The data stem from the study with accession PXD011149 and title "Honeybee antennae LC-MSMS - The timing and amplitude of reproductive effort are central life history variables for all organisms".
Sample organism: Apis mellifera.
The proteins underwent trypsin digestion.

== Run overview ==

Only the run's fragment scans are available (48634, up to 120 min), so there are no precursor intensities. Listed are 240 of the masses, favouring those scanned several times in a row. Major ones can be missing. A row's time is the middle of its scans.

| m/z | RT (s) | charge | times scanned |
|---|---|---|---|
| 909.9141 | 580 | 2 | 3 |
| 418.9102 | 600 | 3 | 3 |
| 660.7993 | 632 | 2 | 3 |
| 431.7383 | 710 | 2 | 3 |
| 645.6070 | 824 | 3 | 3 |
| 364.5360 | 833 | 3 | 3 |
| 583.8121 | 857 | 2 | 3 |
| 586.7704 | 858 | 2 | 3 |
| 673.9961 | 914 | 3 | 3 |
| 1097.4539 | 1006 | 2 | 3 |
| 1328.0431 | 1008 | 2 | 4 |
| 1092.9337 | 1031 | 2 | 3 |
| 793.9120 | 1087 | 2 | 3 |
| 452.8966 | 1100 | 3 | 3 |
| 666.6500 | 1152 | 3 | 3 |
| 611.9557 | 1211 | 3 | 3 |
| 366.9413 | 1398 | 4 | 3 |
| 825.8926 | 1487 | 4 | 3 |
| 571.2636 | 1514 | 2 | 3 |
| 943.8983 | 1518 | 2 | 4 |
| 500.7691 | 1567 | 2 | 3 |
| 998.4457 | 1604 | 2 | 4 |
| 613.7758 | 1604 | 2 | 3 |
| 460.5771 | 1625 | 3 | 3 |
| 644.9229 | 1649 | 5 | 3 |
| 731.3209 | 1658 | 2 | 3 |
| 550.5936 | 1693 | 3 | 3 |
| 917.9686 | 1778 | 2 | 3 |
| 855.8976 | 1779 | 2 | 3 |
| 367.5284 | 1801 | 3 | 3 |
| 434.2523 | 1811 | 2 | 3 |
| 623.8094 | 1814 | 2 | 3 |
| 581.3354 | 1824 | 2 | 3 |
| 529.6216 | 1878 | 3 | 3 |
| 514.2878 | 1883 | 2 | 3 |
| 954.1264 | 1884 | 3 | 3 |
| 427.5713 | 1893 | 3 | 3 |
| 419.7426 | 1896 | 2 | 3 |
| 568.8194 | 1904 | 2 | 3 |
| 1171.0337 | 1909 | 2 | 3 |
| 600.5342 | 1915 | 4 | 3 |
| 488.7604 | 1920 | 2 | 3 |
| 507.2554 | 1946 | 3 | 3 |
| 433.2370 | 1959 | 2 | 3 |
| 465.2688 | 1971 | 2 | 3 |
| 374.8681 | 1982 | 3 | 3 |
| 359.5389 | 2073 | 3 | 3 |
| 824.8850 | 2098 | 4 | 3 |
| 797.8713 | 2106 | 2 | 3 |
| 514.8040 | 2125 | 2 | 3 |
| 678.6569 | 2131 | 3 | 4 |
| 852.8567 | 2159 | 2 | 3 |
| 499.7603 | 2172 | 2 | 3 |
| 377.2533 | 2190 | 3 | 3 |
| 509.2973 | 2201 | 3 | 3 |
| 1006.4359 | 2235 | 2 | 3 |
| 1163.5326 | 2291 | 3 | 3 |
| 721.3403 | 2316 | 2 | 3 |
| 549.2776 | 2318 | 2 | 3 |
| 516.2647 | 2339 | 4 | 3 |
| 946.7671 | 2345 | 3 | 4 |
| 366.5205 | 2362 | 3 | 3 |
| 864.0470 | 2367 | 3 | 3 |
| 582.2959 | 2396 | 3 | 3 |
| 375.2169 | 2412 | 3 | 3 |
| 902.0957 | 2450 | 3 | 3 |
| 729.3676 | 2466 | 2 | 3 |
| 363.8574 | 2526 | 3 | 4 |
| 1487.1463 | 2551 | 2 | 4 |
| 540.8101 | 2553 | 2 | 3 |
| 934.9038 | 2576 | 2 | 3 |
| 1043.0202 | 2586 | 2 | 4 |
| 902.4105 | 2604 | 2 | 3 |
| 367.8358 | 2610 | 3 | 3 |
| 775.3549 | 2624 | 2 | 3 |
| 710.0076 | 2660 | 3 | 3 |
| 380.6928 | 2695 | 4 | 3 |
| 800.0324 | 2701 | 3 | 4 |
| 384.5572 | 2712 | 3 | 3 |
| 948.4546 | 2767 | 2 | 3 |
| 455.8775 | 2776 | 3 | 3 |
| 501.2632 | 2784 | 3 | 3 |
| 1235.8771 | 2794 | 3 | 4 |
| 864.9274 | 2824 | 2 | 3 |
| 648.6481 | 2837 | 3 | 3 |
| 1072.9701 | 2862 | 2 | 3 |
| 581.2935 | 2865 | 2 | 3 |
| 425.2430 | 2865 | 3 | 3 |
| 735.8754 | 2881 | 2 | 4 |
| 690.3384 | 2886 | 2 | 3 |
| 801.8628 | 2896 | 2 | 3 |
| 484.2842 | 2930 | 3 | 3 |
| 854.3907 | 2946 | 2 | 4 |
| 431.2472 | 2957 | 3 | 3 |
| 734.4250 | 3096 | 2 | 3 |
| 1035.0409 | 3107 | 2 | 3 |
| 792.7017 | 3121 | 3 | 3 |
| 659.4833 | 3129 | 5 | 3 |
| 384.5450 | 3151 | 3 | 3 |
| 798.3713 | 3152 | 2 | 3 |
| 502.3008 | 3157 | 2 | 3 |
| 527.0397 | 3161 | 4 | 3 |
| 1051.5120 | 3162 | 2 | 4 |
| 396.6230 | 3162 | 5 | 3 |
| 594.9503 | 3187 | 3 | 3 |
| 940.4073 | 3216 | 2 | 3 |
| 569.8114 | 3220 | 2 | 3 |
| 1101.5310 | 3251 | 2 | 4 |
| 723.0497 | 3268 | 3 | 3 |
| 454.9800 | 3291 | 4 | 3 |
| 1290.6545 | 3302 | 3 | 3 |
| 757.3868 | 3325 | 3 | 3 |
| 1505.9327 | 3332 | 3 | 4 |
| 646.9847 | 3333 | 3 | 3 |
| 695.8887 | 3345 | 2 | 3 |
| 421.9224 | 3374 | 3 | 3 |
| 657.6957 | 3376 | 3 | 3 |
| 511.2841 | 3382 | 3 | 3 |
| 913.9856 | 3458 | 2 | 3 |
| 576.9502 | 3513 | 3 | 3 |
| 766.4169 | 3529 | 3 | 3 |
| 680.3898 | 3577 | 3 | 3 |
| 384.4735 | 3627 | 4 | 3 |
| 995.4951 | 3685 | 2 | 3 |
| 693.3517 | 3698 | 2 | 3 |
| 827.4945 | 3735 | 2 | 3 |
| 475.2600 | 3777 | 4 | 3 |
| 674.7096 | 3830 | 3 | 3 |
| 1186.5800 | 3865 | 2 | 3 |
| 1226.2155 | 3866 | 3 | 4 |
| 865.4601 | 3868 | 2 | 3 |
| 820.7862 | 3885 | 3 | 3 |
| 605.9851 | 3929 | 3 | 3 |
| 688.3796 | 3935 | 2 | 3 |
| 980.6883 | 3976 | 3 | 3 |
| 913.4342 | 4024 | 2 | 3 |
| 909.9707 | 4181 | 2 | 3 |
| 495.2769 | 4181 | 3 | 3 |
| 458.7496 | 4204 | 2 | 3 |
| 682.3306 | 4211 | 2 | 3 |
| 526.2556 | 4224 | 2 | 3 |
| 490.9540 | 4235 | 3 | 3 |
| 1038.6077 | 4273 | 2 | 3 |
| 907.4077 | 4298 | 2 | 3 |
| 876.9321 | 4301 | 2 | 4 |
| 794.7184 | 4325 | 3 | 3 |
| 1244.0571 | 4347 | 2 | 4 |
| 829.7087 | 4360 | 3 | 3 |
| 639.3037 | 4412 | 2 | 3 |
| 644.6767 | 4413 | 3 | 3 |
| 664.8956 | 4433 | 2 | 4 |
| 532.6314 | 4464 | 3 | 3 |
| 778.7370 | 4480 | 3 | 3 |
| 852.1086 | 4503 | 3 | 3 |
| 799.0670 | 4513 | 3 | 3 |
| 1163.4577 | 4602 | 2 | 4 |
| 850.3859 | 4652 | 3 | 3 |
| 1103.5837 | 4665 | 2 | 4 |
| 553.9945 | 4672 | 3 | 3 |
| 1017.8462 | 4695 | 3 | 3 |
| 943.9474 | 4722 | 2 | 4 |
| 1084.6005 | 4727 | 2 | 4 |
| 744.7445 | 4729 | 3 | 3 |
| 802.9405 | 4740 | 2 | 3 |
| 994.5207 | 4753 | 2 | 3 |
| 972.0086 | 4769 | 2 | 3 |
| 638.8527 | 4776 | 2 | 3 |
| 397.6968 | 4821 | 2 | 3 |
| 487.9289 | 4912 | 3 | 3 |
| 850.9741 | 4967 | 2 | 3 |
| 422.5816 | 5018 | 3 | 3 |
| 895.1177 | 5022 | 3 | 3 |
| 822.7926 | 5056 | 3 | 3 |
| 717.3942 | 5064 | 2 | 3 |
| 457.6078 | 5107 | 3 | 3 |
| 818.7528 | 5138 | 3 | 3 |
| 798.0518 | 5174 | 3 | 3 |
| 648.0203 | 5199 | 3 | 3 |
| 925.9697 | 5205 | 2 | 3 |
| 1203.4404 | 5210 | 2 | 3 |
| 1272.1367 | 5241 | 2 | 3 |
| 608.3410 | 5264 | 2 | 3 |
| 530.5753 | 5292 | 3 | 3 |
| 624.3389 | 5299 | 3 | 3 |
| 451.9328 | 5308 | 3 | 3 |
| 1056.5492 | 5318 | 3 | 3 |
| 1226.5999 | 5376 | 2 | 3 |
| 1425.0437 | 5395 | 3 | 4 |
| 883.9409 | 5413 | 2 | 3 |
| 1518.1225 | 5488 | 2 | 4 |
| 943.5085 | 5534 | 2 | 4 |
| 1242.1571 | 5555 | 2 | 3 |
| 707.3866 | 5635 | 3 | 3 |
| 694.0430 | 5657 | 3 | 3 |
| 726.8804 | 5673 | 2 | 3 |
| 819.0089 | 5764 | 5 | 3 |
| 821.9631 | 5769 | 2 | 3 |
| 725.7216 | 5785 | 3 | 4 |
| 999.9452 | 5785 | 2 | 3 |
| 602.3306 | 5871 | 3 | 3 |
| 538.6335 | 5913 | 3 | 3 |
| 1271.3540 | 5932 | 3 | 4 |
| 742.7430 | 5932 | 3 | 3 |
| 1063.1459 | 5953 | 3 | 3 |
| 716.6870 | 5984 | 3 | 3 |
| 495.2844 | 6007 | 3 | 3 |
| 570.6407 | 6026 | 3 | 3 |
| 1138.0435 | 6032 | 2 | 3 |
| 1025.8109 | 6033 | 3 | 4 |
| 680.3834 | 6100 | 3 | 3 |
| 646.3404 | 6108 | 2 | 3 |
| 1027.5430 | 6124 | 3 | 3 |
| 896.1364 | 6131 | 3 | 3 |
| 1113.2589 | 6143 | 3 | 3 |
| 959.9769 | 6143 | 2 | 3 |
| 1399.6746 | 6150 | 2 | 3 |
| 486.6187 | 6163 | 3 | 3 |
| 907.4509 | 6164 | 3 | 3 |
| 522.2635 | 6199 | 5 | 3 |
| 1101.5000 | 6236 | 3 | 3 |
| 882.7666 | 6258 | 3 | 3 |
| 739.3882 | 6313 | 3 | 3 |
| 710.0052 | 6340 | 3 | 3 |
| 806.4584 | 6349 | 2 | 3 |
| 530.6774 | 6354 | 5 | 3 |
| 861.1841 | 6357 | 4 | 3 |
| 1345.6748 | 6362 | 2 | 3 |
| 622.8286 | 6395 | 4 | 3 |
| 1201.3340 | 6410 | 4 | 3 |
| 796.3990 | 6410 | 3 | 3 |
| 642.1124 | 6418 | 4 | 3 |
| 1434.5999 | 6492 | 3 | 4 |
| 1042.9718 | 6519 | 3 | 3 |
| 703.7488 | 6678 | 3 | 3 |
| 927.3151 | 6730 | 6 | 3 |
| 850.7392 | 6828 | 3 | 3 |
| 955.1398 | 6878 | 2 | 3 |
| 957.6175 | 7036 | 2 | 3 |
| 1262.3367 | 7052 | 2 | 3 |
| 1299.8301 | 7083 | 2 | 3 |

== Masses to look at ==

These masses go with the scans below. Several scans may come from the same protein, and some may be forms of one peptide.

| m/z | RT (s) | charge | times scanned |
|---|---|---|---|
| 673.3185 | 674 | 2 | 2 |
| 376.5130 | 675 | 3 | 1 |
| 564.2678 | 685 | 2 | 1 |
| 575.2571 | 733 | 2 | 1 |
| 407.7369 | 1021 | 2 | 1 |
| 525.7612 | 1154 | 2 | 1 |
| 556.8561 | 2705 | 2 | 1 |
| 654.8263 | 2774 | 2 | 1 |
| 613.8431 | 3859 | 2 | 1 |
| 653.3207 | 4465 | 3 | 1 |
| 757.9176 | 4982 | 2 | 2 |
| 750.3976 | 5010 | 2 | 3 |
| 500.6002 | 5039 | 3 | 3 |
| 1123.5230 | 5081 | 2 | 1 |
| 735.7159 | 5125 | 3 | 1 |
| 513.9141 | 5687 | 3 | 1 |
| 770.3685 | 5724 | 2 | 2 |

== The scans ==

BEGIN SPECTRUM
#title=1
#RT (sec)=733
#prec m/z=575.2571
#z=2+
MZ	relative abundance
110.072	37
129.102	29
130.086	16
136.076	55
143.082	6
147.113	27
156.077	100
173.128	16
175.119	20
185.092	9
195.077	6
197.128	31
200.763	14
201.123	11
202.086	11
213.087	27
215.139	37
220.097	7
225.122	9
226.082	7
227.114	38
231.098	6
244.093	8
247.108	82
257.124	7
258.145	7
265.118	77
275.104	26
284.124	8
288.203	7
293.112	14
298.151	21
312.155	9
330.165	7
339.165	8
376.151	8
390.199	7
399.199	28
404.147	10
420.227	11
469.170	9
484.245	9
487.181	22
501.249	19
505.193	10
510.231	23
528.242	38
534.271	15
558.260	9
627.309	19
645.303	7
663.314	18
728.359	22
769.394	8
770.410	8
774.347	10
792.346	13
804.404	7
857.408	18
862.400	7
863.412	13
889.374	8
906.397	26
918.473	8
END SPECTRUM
Annotation:
mz,ion
156.08,y1
227.11,y2
298.15,y3
399.20,y4
528.24,y5
627.31,y6
728.36,y7
857.41,y8
293.11,b2
510.23,y5-H2O
275.10,b2-H2O
404.15,b3-H2O
505.19,b4-H2O
265.12,a2
143.08,int(AA)
173.13,int(TV-CO)
201.12,int(TV)
213.09,int(ET-H2O)
231.10,int(ET)
312.16,int(ETV-H2O)
330.17,int(ETV)
110.07,imm(H)
136.08,imm(Y)
Proposed sequence: EYETVETAAH
Posterior probability: 99%
Source protein: Tetraspanin (552721, A0A7M7IN35)
Probably co-isolated: ELNEENC[Carbamidomethyl]LK (2+), giving y1 147.11, y3 420.23, y4 534.27, y5 663.31, y7 906.40

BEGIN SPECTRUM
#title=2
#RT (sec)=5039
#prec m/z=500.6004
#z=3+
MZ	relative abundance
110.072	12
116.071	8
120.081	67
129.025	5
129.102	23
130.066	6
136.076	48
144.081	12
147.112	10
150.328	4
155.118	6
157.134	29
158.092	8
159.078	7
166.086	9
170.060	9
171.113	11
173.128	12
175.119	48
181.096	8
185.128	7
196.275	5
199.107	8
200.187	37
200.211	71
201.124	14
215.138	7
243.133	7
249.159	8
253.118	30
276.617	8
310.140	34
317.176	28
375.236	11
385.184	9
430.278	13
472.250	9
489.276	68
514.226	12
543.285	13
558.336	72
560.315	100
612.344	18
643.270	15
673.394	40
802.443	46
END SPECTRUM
Annotation:
mz,ion
175.12,y1
375.24,y3
489.28,y4
560.32,y5
673.39,y6
802.44,y7
185.13,b2
158.09,y1-NH3
472.25,y4-NH3
543.29,y5-NH3
157.13,a2
385.18,int(PTW)
514.23,int(PTWE)
643.27,int(PTWEE)
Proposed sequence: LAPTWEELANSLR
Posterior probability: 99%
Source protein: Thioredoxin domain-containing protein 5 homolog (LOC408557, A0A7M7R6I1)

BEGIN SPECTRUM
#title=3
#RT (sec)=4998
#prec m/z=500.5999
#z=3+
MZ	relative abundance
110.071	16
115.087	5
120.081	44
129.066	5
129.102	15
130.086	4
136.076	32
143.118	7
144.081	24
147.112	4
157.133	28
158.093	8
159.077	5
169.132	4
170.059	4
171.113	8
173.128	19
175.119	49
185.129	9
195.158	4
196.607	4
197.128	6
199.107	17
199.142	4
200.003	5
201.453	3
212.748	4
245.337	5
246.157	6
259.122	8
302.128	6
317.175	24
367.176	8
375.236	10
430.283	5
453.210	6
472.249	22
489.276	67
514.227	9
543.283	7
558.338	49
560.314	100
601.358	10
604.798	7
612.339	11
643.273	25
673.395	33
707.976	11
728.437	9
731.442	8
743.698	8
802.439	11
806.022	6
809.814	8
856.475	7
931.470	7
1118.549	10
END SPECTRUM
The same precursor as scan 2. The peaks in common include scan 2's b2, y1, y3, y4, y5, y6 and y7.
Annotation:
mz,ion
175.12,y1
375.24,y3
489.28,y4
560.31,y5
673.40,y6
802.44,y7
931.47,y8
185.13,b2
158.09,y1-NH3
472.25,y4-NH3
543.28,y5-NH3
157.13,a2
171.11,int(PT-CO)
199.11,int(PT)
514.23,int(PTWE)
643.27,int(PTWEE)
Proposed sequence: LAPTWEELANSLR
Posterior probability: 99%
Source protein: Thioredoxin domain-containing protein 5 homolog (LOC408557, A0A7M7R6I1)

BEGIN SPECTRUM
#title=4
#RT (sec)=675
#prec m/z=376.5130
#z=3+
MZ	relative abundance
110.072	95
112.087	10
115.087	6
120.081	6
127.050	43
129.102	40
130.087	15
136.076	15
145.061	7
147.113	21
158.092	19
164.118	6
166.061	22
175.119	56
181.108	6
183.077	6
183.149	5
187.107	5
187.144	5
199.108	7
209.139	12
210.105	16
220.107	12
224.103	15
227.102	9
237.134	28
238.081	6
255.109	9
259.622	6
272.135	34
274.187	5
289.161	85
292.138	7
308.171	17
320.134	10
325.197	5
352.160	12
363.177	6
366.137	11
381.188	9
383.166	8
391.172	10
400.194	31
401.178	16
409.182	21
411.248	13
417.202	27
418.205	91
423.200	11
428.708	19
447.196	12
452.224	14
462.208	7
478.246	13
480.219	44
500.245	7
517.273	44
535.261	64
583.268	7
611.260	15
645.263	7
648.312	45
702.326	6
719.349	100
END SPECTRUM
Annotation:
mz,ion
175.12,y1
289.16,y2
418.21,y3
517.27,y4
648.31,y5
719.35,y6
428.71,y7(2+)
478.25,y8(2+)
409.18,b4
480.22,b5
611.26,b6
158.09,y1-NH3
272.14,y2-NH3
400.19,y3-H2O
401.18,y3-NH3
500.25,y4-NH3
702.33,y6-NH3
391.17,b4-H2O
462.21,b5-H2O
145.06,a2
381.19,a4
452.22,a5
583.27,a6
209.14,int(VH-CO)
237.13,int(VH)
308.17,int(VHA)
352.16,int(DVH)
423.20,int(DVHA)
110.07,imm(H)
112.09,imm(R-NH3)
Proposed sequence: GDVHAMVENR
Posterior probability: 99%
Source protein: Tetraspanin (552721, A0A7M7IN35)

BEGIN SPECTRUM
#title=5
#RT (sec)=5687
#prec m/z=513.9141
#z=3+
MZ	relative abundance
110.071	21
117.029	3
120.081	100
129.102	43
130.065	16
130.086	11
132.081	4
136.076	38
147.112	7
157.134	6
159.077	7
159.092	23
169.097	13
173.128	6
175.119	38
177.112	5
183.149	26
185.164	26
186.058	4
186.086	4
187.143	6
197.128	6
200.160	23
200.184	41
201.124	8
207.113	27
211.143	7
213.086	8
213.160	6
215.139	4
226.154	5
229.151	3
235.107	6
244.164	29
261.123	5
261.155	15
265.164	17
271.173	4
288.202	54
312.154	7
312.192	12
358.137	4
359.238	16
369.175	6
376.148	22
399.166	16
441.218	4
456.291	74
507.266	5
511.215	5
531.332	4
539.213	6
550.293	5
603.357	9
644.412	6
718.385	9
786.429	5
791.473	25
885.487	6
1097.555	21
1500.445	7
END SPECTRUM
Annotation:
mz,ion
175.12,y1
288.20,y2
359.24,y3
456.29,y4
603.36,y5
718.39,y6
213.09,b2
376.15,b3
539.21,b4
271.17,y2-NH3
358.14,b3-H2O
511.22,a4
169.10,int(PA)
261.12,int(PY)
399.17,int(PWD)
120.08,imm(F)
136.08,imm(Y)
159.09,imm(W)
Proposed sequence: DPYYPWDFPALR
Posterior probability: 99%
Source protein: NADH dehydrogenase [ubiquinone] 1 beta subcomplex subunit 8, mitochondrial (551660, A0A7M7RA52)

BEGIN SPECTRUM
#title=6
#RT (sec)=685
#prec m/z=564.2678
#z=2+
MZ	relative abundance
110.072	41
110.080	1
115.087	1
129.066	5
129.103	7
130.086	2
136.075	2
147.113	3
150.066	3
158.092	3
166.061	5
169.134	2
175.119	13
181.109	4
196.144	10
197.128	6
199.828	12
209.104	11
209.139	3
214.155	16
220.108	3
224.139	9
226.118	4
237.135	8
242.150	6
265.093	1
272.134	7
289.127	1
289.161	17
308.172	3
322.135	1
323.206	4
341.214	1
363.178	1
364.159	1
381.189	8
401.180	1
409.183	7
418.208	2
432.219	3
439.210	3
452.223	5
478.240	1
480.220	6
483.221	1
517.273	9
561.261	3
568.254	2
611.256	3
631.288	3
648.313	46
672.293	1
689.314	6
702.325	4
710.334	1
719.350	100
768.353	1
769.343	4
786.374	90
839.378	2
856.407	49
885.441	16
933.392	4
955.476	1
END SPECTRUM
Same neutral mass as scan 4, in a different charge state and at about the same time. Shared peaks include scan 4's b6, y1, y2, y3, y4, y5, y6 and y8(2+).
Annotation:
mz,ion
175.12,y1
289.16,y2
418.21,y3
517.27,y4
648.31,y5
719.35,y6
856.41,y7
955.48,y8
478.24,y8(2+)
409.18,b4
480.22,b5
611.26,b6
710.33,b7
839.38,b8
158.09,y1-NH3
272.13,y2-NH3
401.18,y3-NH3
631.29,y5-NH3
702.33,y6-NH3
381.19,a4
452.22,a5
181.11,int(HA-CO)
209.10,int(HA)
209.14,int(VH-CO)
237.14,int(VH)
308.17,int(VHA)
439.21,int(VHAM)
110.07,imm(H)
Proposed sequence: GDVHAMVENR
Posterior probability: 99%
Source protein: Tetraspanin (552721, A0A7M7IN35)

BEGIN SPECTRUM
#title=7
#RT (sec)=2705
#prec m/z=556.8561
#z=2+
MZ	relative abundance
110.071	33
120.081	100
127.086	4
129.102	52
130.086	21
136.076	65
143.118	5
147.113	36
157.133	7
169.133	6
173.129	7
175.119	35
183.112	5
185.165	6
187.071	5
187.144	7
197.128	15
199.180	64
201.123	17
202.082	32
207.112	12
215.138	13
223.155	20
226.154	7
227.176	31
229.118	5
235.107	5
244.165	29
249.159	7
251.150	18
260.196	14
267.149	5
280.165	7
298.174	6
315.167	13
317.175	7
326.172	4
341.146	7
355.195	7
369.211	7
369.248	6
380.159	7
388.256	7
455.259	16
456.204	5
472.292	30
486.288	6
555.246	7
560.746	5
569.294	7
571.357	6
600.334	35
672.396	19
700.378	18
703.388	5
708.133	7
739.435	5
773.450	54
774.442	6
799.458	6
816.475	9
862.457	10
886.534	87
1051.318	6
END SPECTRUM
Annotation:
mz,ion
175.12,y1
472.29,y4
571.36,y5
672.40,y6
773.45,y7
886.53,y8
227.18,b2
455.26,y4-NH3
199.18,a2
280.17,int(TVP-H2O)
298.17,int(TVP)
Proposed sequence: IIITTVPSLR
Posterior probability: 95%
Source protein: Uncharacterized protein C6orf203 homolog (LOC102654345, A0A7M7GPI9)

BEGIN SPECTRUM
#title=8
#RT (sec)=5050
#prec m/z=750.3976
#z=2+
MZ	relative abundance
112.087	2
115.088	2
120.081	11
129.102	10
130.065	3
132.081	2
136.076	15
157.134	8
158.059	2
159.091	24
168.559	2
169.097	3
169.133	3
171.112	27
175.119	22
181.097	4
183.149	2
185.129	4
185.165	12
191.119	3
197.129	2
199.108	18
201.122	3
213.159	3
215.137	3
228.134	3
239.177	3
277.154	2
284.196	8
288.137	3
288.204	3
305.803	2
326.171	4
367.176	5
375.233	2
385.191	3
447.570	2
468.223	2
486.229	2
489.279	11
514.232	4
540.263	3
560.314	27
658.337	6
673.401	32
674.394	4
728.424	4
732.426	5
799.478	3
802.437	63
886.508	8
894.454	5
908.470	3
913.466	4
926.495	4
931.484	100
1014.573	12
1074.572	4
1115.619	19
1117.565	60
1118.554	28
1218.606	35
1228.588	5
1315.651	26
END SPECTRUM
Same neutral mass as scan 2, in a different charge state and at about the same time. Shared peaks include that scan's b2, y1, y3, y4, y5, y6 and y7.
Annotation:
mz,ion
175.12,y1
288.20,y2
375.23,y3
489.28,y4
560.31,y5
673.40,y6
802.44,y7
931.48,y8
1117.57,y9
1218.61,y10
1315.65,y11
658.34,y11(2+)
185.13,b2
913.47,y8-H2O
157.13,a2
169.10,int(AP)
171.11,int(PT-CO)
181.10,int(PT-H2O)
199.11,int(PT)
201.12,int(SL)
288.14,int(TW)
514.23,int(PTWE)
112.09,imm(R-NH3)
159.09,imm(W)
Proposed sequence: LAPTWEELANSLR
Posterior probability: 99%
Source protein: Thioredoxin domain-containing protein 5 homolog (LOC408557, A0A7M7R6I1)

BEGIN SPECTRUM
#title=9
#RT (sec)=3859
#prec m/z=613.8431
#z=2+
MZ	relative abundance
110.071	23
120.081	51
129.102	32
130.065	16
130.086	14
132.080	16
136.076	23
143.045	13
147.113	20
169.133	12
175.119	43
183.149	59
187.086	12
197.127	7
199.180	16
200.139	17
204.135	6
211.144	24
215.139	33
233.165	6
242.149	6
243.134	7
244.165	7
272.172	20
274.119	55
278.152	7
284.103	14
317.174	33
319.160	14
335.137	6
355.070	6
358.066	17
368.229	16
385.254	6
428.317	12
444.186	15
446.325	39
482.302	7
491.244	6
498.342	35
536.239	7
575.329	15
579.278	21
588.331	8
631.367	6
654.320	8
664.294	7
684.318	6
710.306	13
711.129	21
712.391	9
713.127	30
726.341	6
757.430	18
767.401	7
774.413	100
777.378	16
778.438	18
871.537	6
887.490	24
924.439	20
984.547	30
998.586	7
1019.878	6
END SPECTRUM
Annotation:
mz,ion
147.11,y1
588.33,y5
774.41,y6
887.49,y7
984.55,y8
243.13,b2
129.10,y1-H2O
130.09,y1-NH3
200.14,y2-H2O
215.14,a2
444.19,int(WEQ)
654.32,int(PIWEQ)
767.40,int(PIWEQI)
Proposed sequence: LEPIWEQIAK
Posterior probability: 99%
Source protein: Thioredoxin domain-containing protein 5 homolog (LOC408557, A0A7M7R6I1)

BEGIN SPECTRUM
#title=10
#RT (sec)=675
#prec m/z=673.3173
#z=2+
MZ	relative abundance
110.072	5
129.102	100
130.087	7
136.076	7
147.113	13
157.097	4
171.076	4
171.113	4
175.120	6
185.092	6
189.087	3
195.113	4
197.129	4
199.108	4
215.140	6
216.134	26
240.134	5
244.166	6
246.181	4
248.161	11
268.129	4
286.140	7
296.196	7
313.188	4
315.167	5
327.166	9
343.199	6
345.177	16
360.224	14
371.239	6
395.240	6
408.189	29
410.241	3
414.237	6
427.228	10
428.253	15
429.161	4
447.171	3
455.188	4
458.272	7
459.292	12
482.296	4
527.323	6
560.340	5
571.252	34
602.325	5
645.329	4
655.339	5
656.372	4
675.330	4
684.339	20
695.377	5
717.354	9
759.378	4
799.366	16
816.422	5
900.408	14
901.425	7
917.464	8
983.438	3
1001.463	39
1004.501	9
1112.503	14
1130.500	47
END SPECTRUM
Annotation:
mz,ion
147.11,y1
248.16,y2
408.19,y3
571.25,y4
684.34,y5
799.37,y6
900.41,y7
1001.46,y8
1130.50,y9
216.13,b2
345.18,b3
129.10,y1-H2O
130.09,y1-NH3
1112.50,y9-H2O
199.11,b2-NH3
327.17,b3-H2O
447.17,int(ETTD)
136.08,imm(Y)
Proposed sequence: SKETTDIYC[Carbamidomethyl]TK
Posterior probability: 99%
Source protein: Probable 26S proteasome non-ATPase regulatory subunit 3 (551550, A0A7M7H0F2)
Probably co-isolated: ASSPSTVDNLNNK (2+), giving y5 602.33, y6 717.35, y7 816.42, y8 917.46, y9 1004.50

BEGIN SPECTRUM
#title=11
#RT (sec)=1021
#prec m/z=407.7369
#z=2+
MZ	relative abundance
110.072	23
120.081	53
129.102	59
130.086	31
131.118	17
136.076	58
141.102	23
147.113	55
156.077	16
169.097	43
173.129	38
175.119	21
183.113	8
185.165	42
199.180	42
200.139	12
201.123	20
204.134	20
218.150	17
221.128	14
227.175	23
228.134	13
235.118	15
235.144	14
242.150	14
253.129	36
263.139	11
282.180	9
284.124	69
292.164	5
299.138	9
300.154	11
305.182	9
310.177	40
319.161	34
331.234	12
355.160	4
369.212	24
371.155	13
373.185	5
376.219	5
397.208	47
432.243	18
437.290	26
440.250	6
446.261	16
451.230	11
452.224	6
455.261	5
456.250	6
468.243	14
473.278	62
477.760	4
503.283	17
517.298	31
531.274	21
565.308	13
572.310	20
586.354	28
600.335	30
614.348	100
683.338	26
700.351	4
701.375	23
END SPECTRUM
Annotation:
mz,ion
147.11,y1
218.15,y2
331.23,y3
446.26,y4
517.30,y5
614.35,y6
201.12,b2
369.21,b4
129.10,y1-H2O
130.09,y1-NH3
200.14,y2-H2O
183.11,b2-H2O
173.13,a2
284.12,int(PAD)
300.15,int(ADI)
371.16,int(SPAD)
397.21,int(PADI)
468.24,int(PADIA)
Proposed sequence: ISPADIAK
Posterior probability: 99%
Source protein: Probable 26S proteasome non-ATPase regulatory subunit 3 (551550, A0A7M7H0F2)
Probably co-isolated: VIPALDGK (2+), giving y2 204.13, y3 319.16, y4 432.24, y5 503.28, y6 600.34

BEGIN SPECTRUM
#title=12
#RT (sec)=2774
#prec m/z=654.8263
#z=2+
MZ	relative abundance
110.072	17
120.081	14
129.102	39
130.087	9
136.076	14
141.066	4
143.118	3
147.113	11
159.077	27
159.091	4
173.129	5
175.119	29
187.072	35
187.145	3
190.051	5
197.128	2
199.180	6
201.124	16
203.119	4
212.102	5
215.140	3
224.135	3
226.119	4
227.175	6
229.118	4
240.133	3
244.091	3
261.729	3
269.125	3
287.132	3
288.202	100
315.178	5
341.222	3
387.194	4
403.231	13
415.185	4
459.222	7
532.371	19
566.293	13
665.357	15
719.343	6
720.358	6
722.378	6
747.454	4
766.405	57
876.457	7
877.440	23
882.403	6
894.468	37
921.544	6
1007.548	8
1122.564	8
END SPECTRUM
Annotation:
mz,ion
175.12,y1
288.20,y2
403.23,y3
566.29,y4
665.36,y5
766.41,y6
894.47,y7
1007.55,y8
1122.56,y9
187.07,b2
415.19,b4
876.46,y7-H2O
877.44,y7-NH3
159.08,a2
173.13,int(TV-CO)
201.12,int(TV)
229.12,int(DL)
136.08,imm(Y)
Proposed sequence: DADLQTVYDIR
Posterior probability: 99%
Source protein: Probable 26S proteasome non-ATPase regulatory subunit 3 (551550, A0A7M7H0F2)

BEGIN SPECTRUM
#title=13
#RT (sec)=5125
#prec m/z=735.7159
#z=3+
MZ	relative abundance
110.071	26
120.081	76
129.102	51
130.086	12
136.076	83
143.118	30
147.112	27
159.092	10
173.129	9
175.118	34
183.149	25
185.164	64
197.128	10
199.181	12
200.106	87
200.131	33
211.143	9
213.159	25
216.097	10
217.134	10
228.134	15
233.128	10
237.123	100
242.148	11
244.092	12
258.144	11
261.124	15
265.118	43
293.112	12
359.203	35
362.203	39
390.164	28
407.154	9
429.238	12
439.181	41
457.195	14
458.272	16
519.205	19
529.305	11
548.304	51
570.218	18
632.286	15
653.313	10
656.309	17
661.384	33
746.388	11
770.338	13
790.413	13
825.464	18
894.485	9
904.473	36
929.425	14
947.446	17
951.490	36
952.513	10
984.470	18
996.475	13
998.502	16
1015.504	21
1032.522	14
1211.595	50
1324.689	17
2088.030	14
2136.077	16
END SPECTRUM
Annotation:
mz,ion
147.11,y1
362.20,y3
548.30,y5
661.38,y6
904.47,y8
1032.52,y9
213.16,b2
429.24,b4
947.45,b8
129.10,y1-H2O
130.09,y1-NH3
258.14,y2-NH3
1015.50,y9-NH3
929.43,b8-H2O
185.16,a2
390.16,int(PYE)
519.21,int(PYEE)
136.08,imm(Y)
Proposed sequence: IVDTPYEEILQNELSVSQK
Posterior probability: 99%
Source protein: NADH dehydrogenase [ubiquinone] 1 beta subcomplex subunit 8, mitochondrial (551660, A0A7M7RA52)

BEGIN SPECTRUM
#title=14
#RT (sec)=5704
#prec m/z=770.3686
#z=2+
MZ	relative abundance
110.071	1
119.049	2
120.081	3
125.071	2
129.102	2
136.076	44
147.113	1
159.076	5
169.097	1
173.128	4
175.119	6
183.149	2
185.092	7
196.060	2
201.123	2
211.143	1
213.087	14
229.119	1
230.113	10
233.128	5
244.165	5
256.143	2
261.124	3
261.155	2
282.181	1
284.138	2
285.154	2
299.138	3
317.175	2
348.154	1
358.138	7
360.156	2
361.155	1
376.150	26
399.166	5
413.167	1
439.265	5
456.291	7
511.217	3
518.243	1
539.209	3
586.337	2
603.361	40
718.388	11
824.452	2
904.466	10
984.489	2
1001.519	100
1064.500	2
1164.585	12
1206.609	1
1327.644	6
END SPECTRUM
The same neutral mass as scan 5, at another charge and at about the same time. Shared peaks include scan 5's b2, b3, b4, y1, y4, y5 and y6.
Annotation:
mz,ion
175.12,y1
456.29,y4
603.36,y5
718.39,y6
904.47,y7
1001.52,y8
1164.59,y9
1327.64,y10
213.09,b2
376.15,b3
539.21,b4
439.27,y4-NH3
586.34,y5-NH3
984.49,y8-NH3
358.14,b3-H2O
185.09,a2
348.15,a3
511.22,a4
169.10,int(PA)
233.13,int(PY-CO)
256.14,int(PW-CO)
261.12,int(PY)
282.18,int(PAL)
284.14,int(PW)
360.16,int(DFP)
399.17,int(PWD)
120.08,imm(F)
136.08,imm(Y)
Proposed sequence: DPYYPWDFPALR
Posterior probability: 99%
Source protein: NADH dehydrogenase [ubiquinone] 1 beta subcomplex subunit 8, mitochondrial (551660, A0A7M7RA52)

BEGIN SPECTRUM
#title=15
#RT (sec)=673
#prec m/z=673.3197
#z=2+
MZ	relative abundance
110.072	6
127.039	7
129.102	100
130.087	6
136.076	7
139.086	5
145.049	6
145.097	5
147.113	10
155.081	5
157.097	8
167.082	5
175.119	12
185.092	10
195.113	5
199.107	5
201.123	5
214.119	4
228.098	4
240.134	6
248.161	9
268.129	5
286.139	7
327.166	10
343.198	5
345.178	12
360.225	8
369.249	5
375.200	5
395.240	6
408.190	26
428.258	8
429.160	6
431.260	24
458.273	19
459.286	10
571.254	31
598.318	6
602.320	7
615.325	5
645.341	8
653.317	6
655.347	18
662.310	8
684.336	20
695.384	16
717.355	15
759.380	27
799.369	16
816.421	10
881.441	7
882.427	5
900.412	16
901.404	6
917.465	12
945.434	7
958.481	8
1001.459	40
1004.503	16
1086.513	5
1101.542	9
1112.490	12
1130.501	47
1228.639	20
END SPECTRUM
The same precursor as scan 10 and at about the same time. Recurring here: scan 10's y2, y3, y4, y5, y6, y7, y8 and y9.
Annotation:
mz,ion
147.11,y1
248.16,y2
408.19,y3
571.25,y4
684.34,y5
799.37,y6
900.41,y7
1001.46,y8
1130.50,y9
345.18,b3
129.10,y1-H2O
130.09,y1-NH3
1112.49,y9-H2O
199.11,b2-NH3
327.17,b3-H2O
136.08,imm(Y)
Proposed sequence: SKETTDIYC[Carbamidomethyl]TK
Posterior probability: 99%
Source protein: Probable 26S proteasome non-ATPase regulatory subunit 3 (551550, A0A7M7H0F2)
Probably co-isolated: ASSPSTVDNLNNK (2+), giving y3 375.20, y6 717.36, y7 816.42, y8 917.47, y9 1004.50, b11 1086.51

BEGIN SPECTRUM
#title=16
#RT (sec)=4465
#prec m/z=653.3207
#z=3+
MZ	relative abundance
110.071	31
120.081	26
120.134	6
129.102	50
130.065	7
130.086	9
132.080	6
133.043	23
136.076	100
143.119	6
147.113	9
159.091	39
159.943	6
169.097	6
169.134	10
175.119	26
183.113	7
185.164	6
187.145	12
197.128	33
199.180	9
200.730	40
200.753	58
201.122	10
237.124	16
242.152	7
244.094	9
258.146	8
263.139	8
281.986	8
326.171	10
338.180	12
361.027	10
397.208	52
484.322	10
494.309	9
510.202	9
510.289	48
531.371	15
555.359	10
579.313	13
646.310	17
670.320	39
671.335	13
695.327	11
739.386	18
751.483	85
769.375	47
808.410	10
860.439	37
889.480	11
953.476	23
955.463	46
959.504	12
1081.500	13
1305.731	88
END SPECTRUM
Annotation: nothing assigned
Proposed sequence: not identified

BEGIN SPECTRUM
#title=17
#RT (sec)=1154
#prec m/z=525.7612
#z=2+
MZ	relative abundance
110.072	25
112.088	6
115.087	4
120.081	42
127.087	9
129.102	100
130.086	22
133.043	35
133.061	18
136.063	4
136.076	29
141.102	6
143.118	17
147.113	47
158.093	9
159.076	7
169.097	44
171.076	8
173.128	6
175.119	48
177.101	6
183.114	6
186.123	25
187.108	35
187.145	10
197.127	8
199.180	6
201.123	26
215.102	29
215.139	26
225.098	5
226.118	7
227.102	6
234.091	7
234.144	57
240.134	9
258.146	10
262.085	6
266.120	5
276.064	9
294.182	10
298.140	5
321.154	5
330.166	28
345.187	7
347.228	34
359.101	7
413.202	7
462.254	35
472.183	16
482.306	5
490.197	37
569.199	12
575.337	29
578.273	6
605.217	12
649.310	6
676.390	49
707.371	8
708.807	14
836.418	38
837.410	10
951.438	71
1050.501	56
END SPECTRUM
Annotation:
mz,ion
147.11,y1
234.14,y2
347.23,y3
462.25,y4
575.34,y5
676.39,y6
836.42,y7
951.44,y8
215.10,b2
129.10,y1-H2O
130.09,y1-NH3
187.11,a2
330.17,int(TLD)
490.20,int(DC[Carbamidomethyl]TL)
133.04,imm(C(cam))
Proposed sequence: VDC[Carbamidomethyl]TLDISK
Posterior probability: 99%
Source protein: Thioredoxin domain-containing protein 5 homolog (LOC408557, A0A7M7R6I1)

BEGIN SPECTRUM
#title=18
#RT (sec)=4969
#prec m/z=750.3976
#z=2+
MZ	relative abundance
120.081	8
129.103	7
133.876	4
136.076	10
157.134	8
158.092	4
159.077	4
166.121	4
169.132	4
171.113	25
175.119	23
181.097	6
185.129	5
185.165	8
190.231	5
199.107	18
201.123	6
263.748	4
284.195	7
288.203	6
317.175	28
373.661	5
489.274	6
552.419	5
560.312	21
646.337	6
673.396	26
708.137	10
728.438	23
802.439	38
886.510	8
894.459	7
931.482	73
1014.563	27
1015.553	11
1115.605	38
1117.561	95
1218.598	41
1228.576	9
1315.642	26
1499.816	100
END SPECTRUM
The same precursor as scan 8. Recurring here: that scan's y4, y5, y6, y7, y8, y9, y10 and y11.
Annotation:
mz,ion
175.12,y1
288.20,y2
489.27,y4
560.31,y5
673.40,y6
802.44,y7
931.48,y8
1117.56,y9
1218.60,y10
1315.64,y11
185.13,b2
158.09,y1-NH3
157.13,a2
171.11,int(PT-CO)
181.10,int(PT-H2O)
199.11,int(PT)
201.12,int(SL)
Proposed sequence: LAPTWEELANSLR
Posterior probability: 99%
Source protein: Thioredoxin domain-containing protein 5 homolog (LOC408557, A0A7M7R6I1)

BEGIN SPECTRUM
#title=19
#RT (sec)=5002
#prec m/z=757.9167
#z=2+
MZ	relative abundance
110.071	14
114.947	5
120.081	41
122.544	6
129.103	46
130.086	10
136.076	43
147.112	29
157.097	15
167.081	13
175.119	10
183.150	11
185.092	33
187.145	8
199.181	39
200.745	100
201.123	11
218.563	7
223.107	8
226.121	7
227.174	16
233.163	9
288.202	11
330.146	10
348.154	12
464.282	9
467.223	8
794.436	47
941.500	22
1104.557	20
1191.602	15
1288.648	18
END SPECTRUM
Annotation:
mz,ion
147.11,y1
794.44,y7
941.50,y8
1104.56,y9
1191.60,y10
1288.65,y11
227.17,b2
129.10,y1-H2O
130.09,y1-NH3
199.18,a2
157.10,int(PS-CO)
167.08,int(PS-H2O)
185.09,int(PS)
348.15,int(PSY)
120.08,imm(F)
136.08,imm(Y)
Proposed sequence: ILPSYFSFAQLTK
Posterior probability: 99%
Source protein: Cuticular protein 16 precursor (100576341, A0A7M6UGS5)

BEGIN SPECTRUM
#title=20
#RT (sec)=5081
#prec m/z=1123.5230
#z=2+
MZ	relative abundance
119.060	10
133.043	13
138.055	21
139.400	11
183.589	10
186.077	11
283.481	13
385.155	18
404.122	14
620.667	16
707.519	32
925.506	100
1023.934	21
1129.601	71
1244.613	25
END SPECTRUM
Annotation:
mz,ion
925.51,y7
1129.60,y9
1244.61,y10
385.16,b3-H2O
404.12,int(C[Carbamidomethyl]NE)
133.04,imm(C(cam))
Proposed sequence: ELC[Carbamidomethyl]NEQEVDGFPTLYLYR
Posterior probability: 60%
Source protein: Thioredoxin domain-containing protein 5 homolog (LOC408557, A0A7M7R6I1), if the peptide is right

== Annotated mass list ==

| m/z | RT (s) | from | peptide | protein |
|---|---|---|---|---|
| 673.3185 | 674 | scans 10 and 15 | SKETTDIYC[Carbamidomethyl]TK | Probable 26S proteasome non-ATPase regulatory subunit 3 (A0A7M7H0F2) |
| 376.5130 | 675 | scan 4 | GDVHAMVENR | Tetraspanin (A0A7M7IN35) |
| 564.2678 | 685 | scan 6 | GDVHAMVENR | Tetraspanin (A0A7M7IN35) |
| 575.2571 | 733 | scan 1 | EYETVETAAH | Tetraspanin (A0A7M7IN35) |
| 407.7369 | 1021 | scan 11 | ISPADIAK | Probable 26S proteasome non-ATPase regulatory subunit 3 (A0A7M7H0F2) |
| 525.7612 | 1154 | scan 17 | VDC[Carbamidomethyl]TLDISK | Thioredoxin domain-containing protein 5 homolog (A0A7M7R6I1) |
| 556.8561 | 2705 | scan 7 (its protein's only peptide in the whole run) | IIITTVPSLR | Uncharacterized protein C6orf203 homolog (A0A7M7GPI9) (rests on one peptide) |
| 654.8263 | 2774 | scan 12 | DADLQTVYDIR | Probable 26S proteasome non-ATPase regulatory subunit 3 (A0A7M7H0F2) |
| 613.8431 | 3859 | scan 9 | LEPIWEQIAK | Thioredoxin domain-containing protein 5 homolog (A0A7M7R6I1) |
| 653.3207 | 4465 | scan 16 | unknown | - |
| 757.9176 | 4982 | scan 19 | ILPSYFSFAQLTK | Cuticular protein 16 precursor (A0A7M6UGS5) |
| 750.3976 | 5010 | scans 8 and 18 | LAPTWEELANSLR | Thioredoxin domain-containing protein 5 homolog (A0A7M7R6I1) |
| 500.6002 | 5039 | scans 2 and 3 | LAPTWEELANSLR | Thioredoxin domain-containing protein 5 homolog (A0A7M7R6I1) |
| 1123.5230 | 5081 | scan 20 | ELC[Carbamidomethyl]NEQEVDGFPTLYLYR (uncertain) | Thioredoxin domain-containing protein 5 homolog (A0A7M7R6I1), if the peptide is right |
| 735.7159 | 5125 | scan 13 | IVDTPYEEILQNELSVSQK | NADH dehydrogenase [ubiquinone] 1 beta subcomplex subunit 8, mitochondrial (A0A7M7RA52) |
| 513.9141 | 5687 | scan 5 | DPYYPWDFPALR | NADH dehydrogenase [ubiquinone] 1 beta subcomplex subunit 8, mitochondrial (A0A7M7RA52) |
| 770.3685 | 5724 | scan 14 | DPYYPWDFPALR | NADH dehydrogenase [ubiquinone] 1 beta subcomplex subunit 8, mitochondrial (A0A7M7RA52) |

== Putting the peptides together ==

- Scans 1, 4 and 6: 2 peptides of Tetraspanin (552721, A0A7M7IN35). These scans cover residues 108-117 and 232-241 of its 241 residues.
- Scans 2, 3, 8, 9, 17 and 18: 3 peptides of Thioredoxin domain-containing protein 5 homolog (LOC408557, A0A7M7R6I1). These scans cover residues 66-75, 191-203 and 337-345 of its 394 residues. Scan 20 may belong here too.
- Scans 5, 13 and 14: 2 peptides of NADH dehydrogenase [ubiquinone] 1 beta subcomplex subunit 8, mitochondrial (551660, A0A7M7RA52). These scans cover residues 31-49 and 102-113 of its 187 residues.
- Scans 10, 11, 12 and 15: 3 peptides of Probable 26S proteasome non-ATPase regulatory subunit 3 (551550, A0A7M7H0F2). These scans cover residues 32-42, 378-385 and 421-431 of its 495 residues.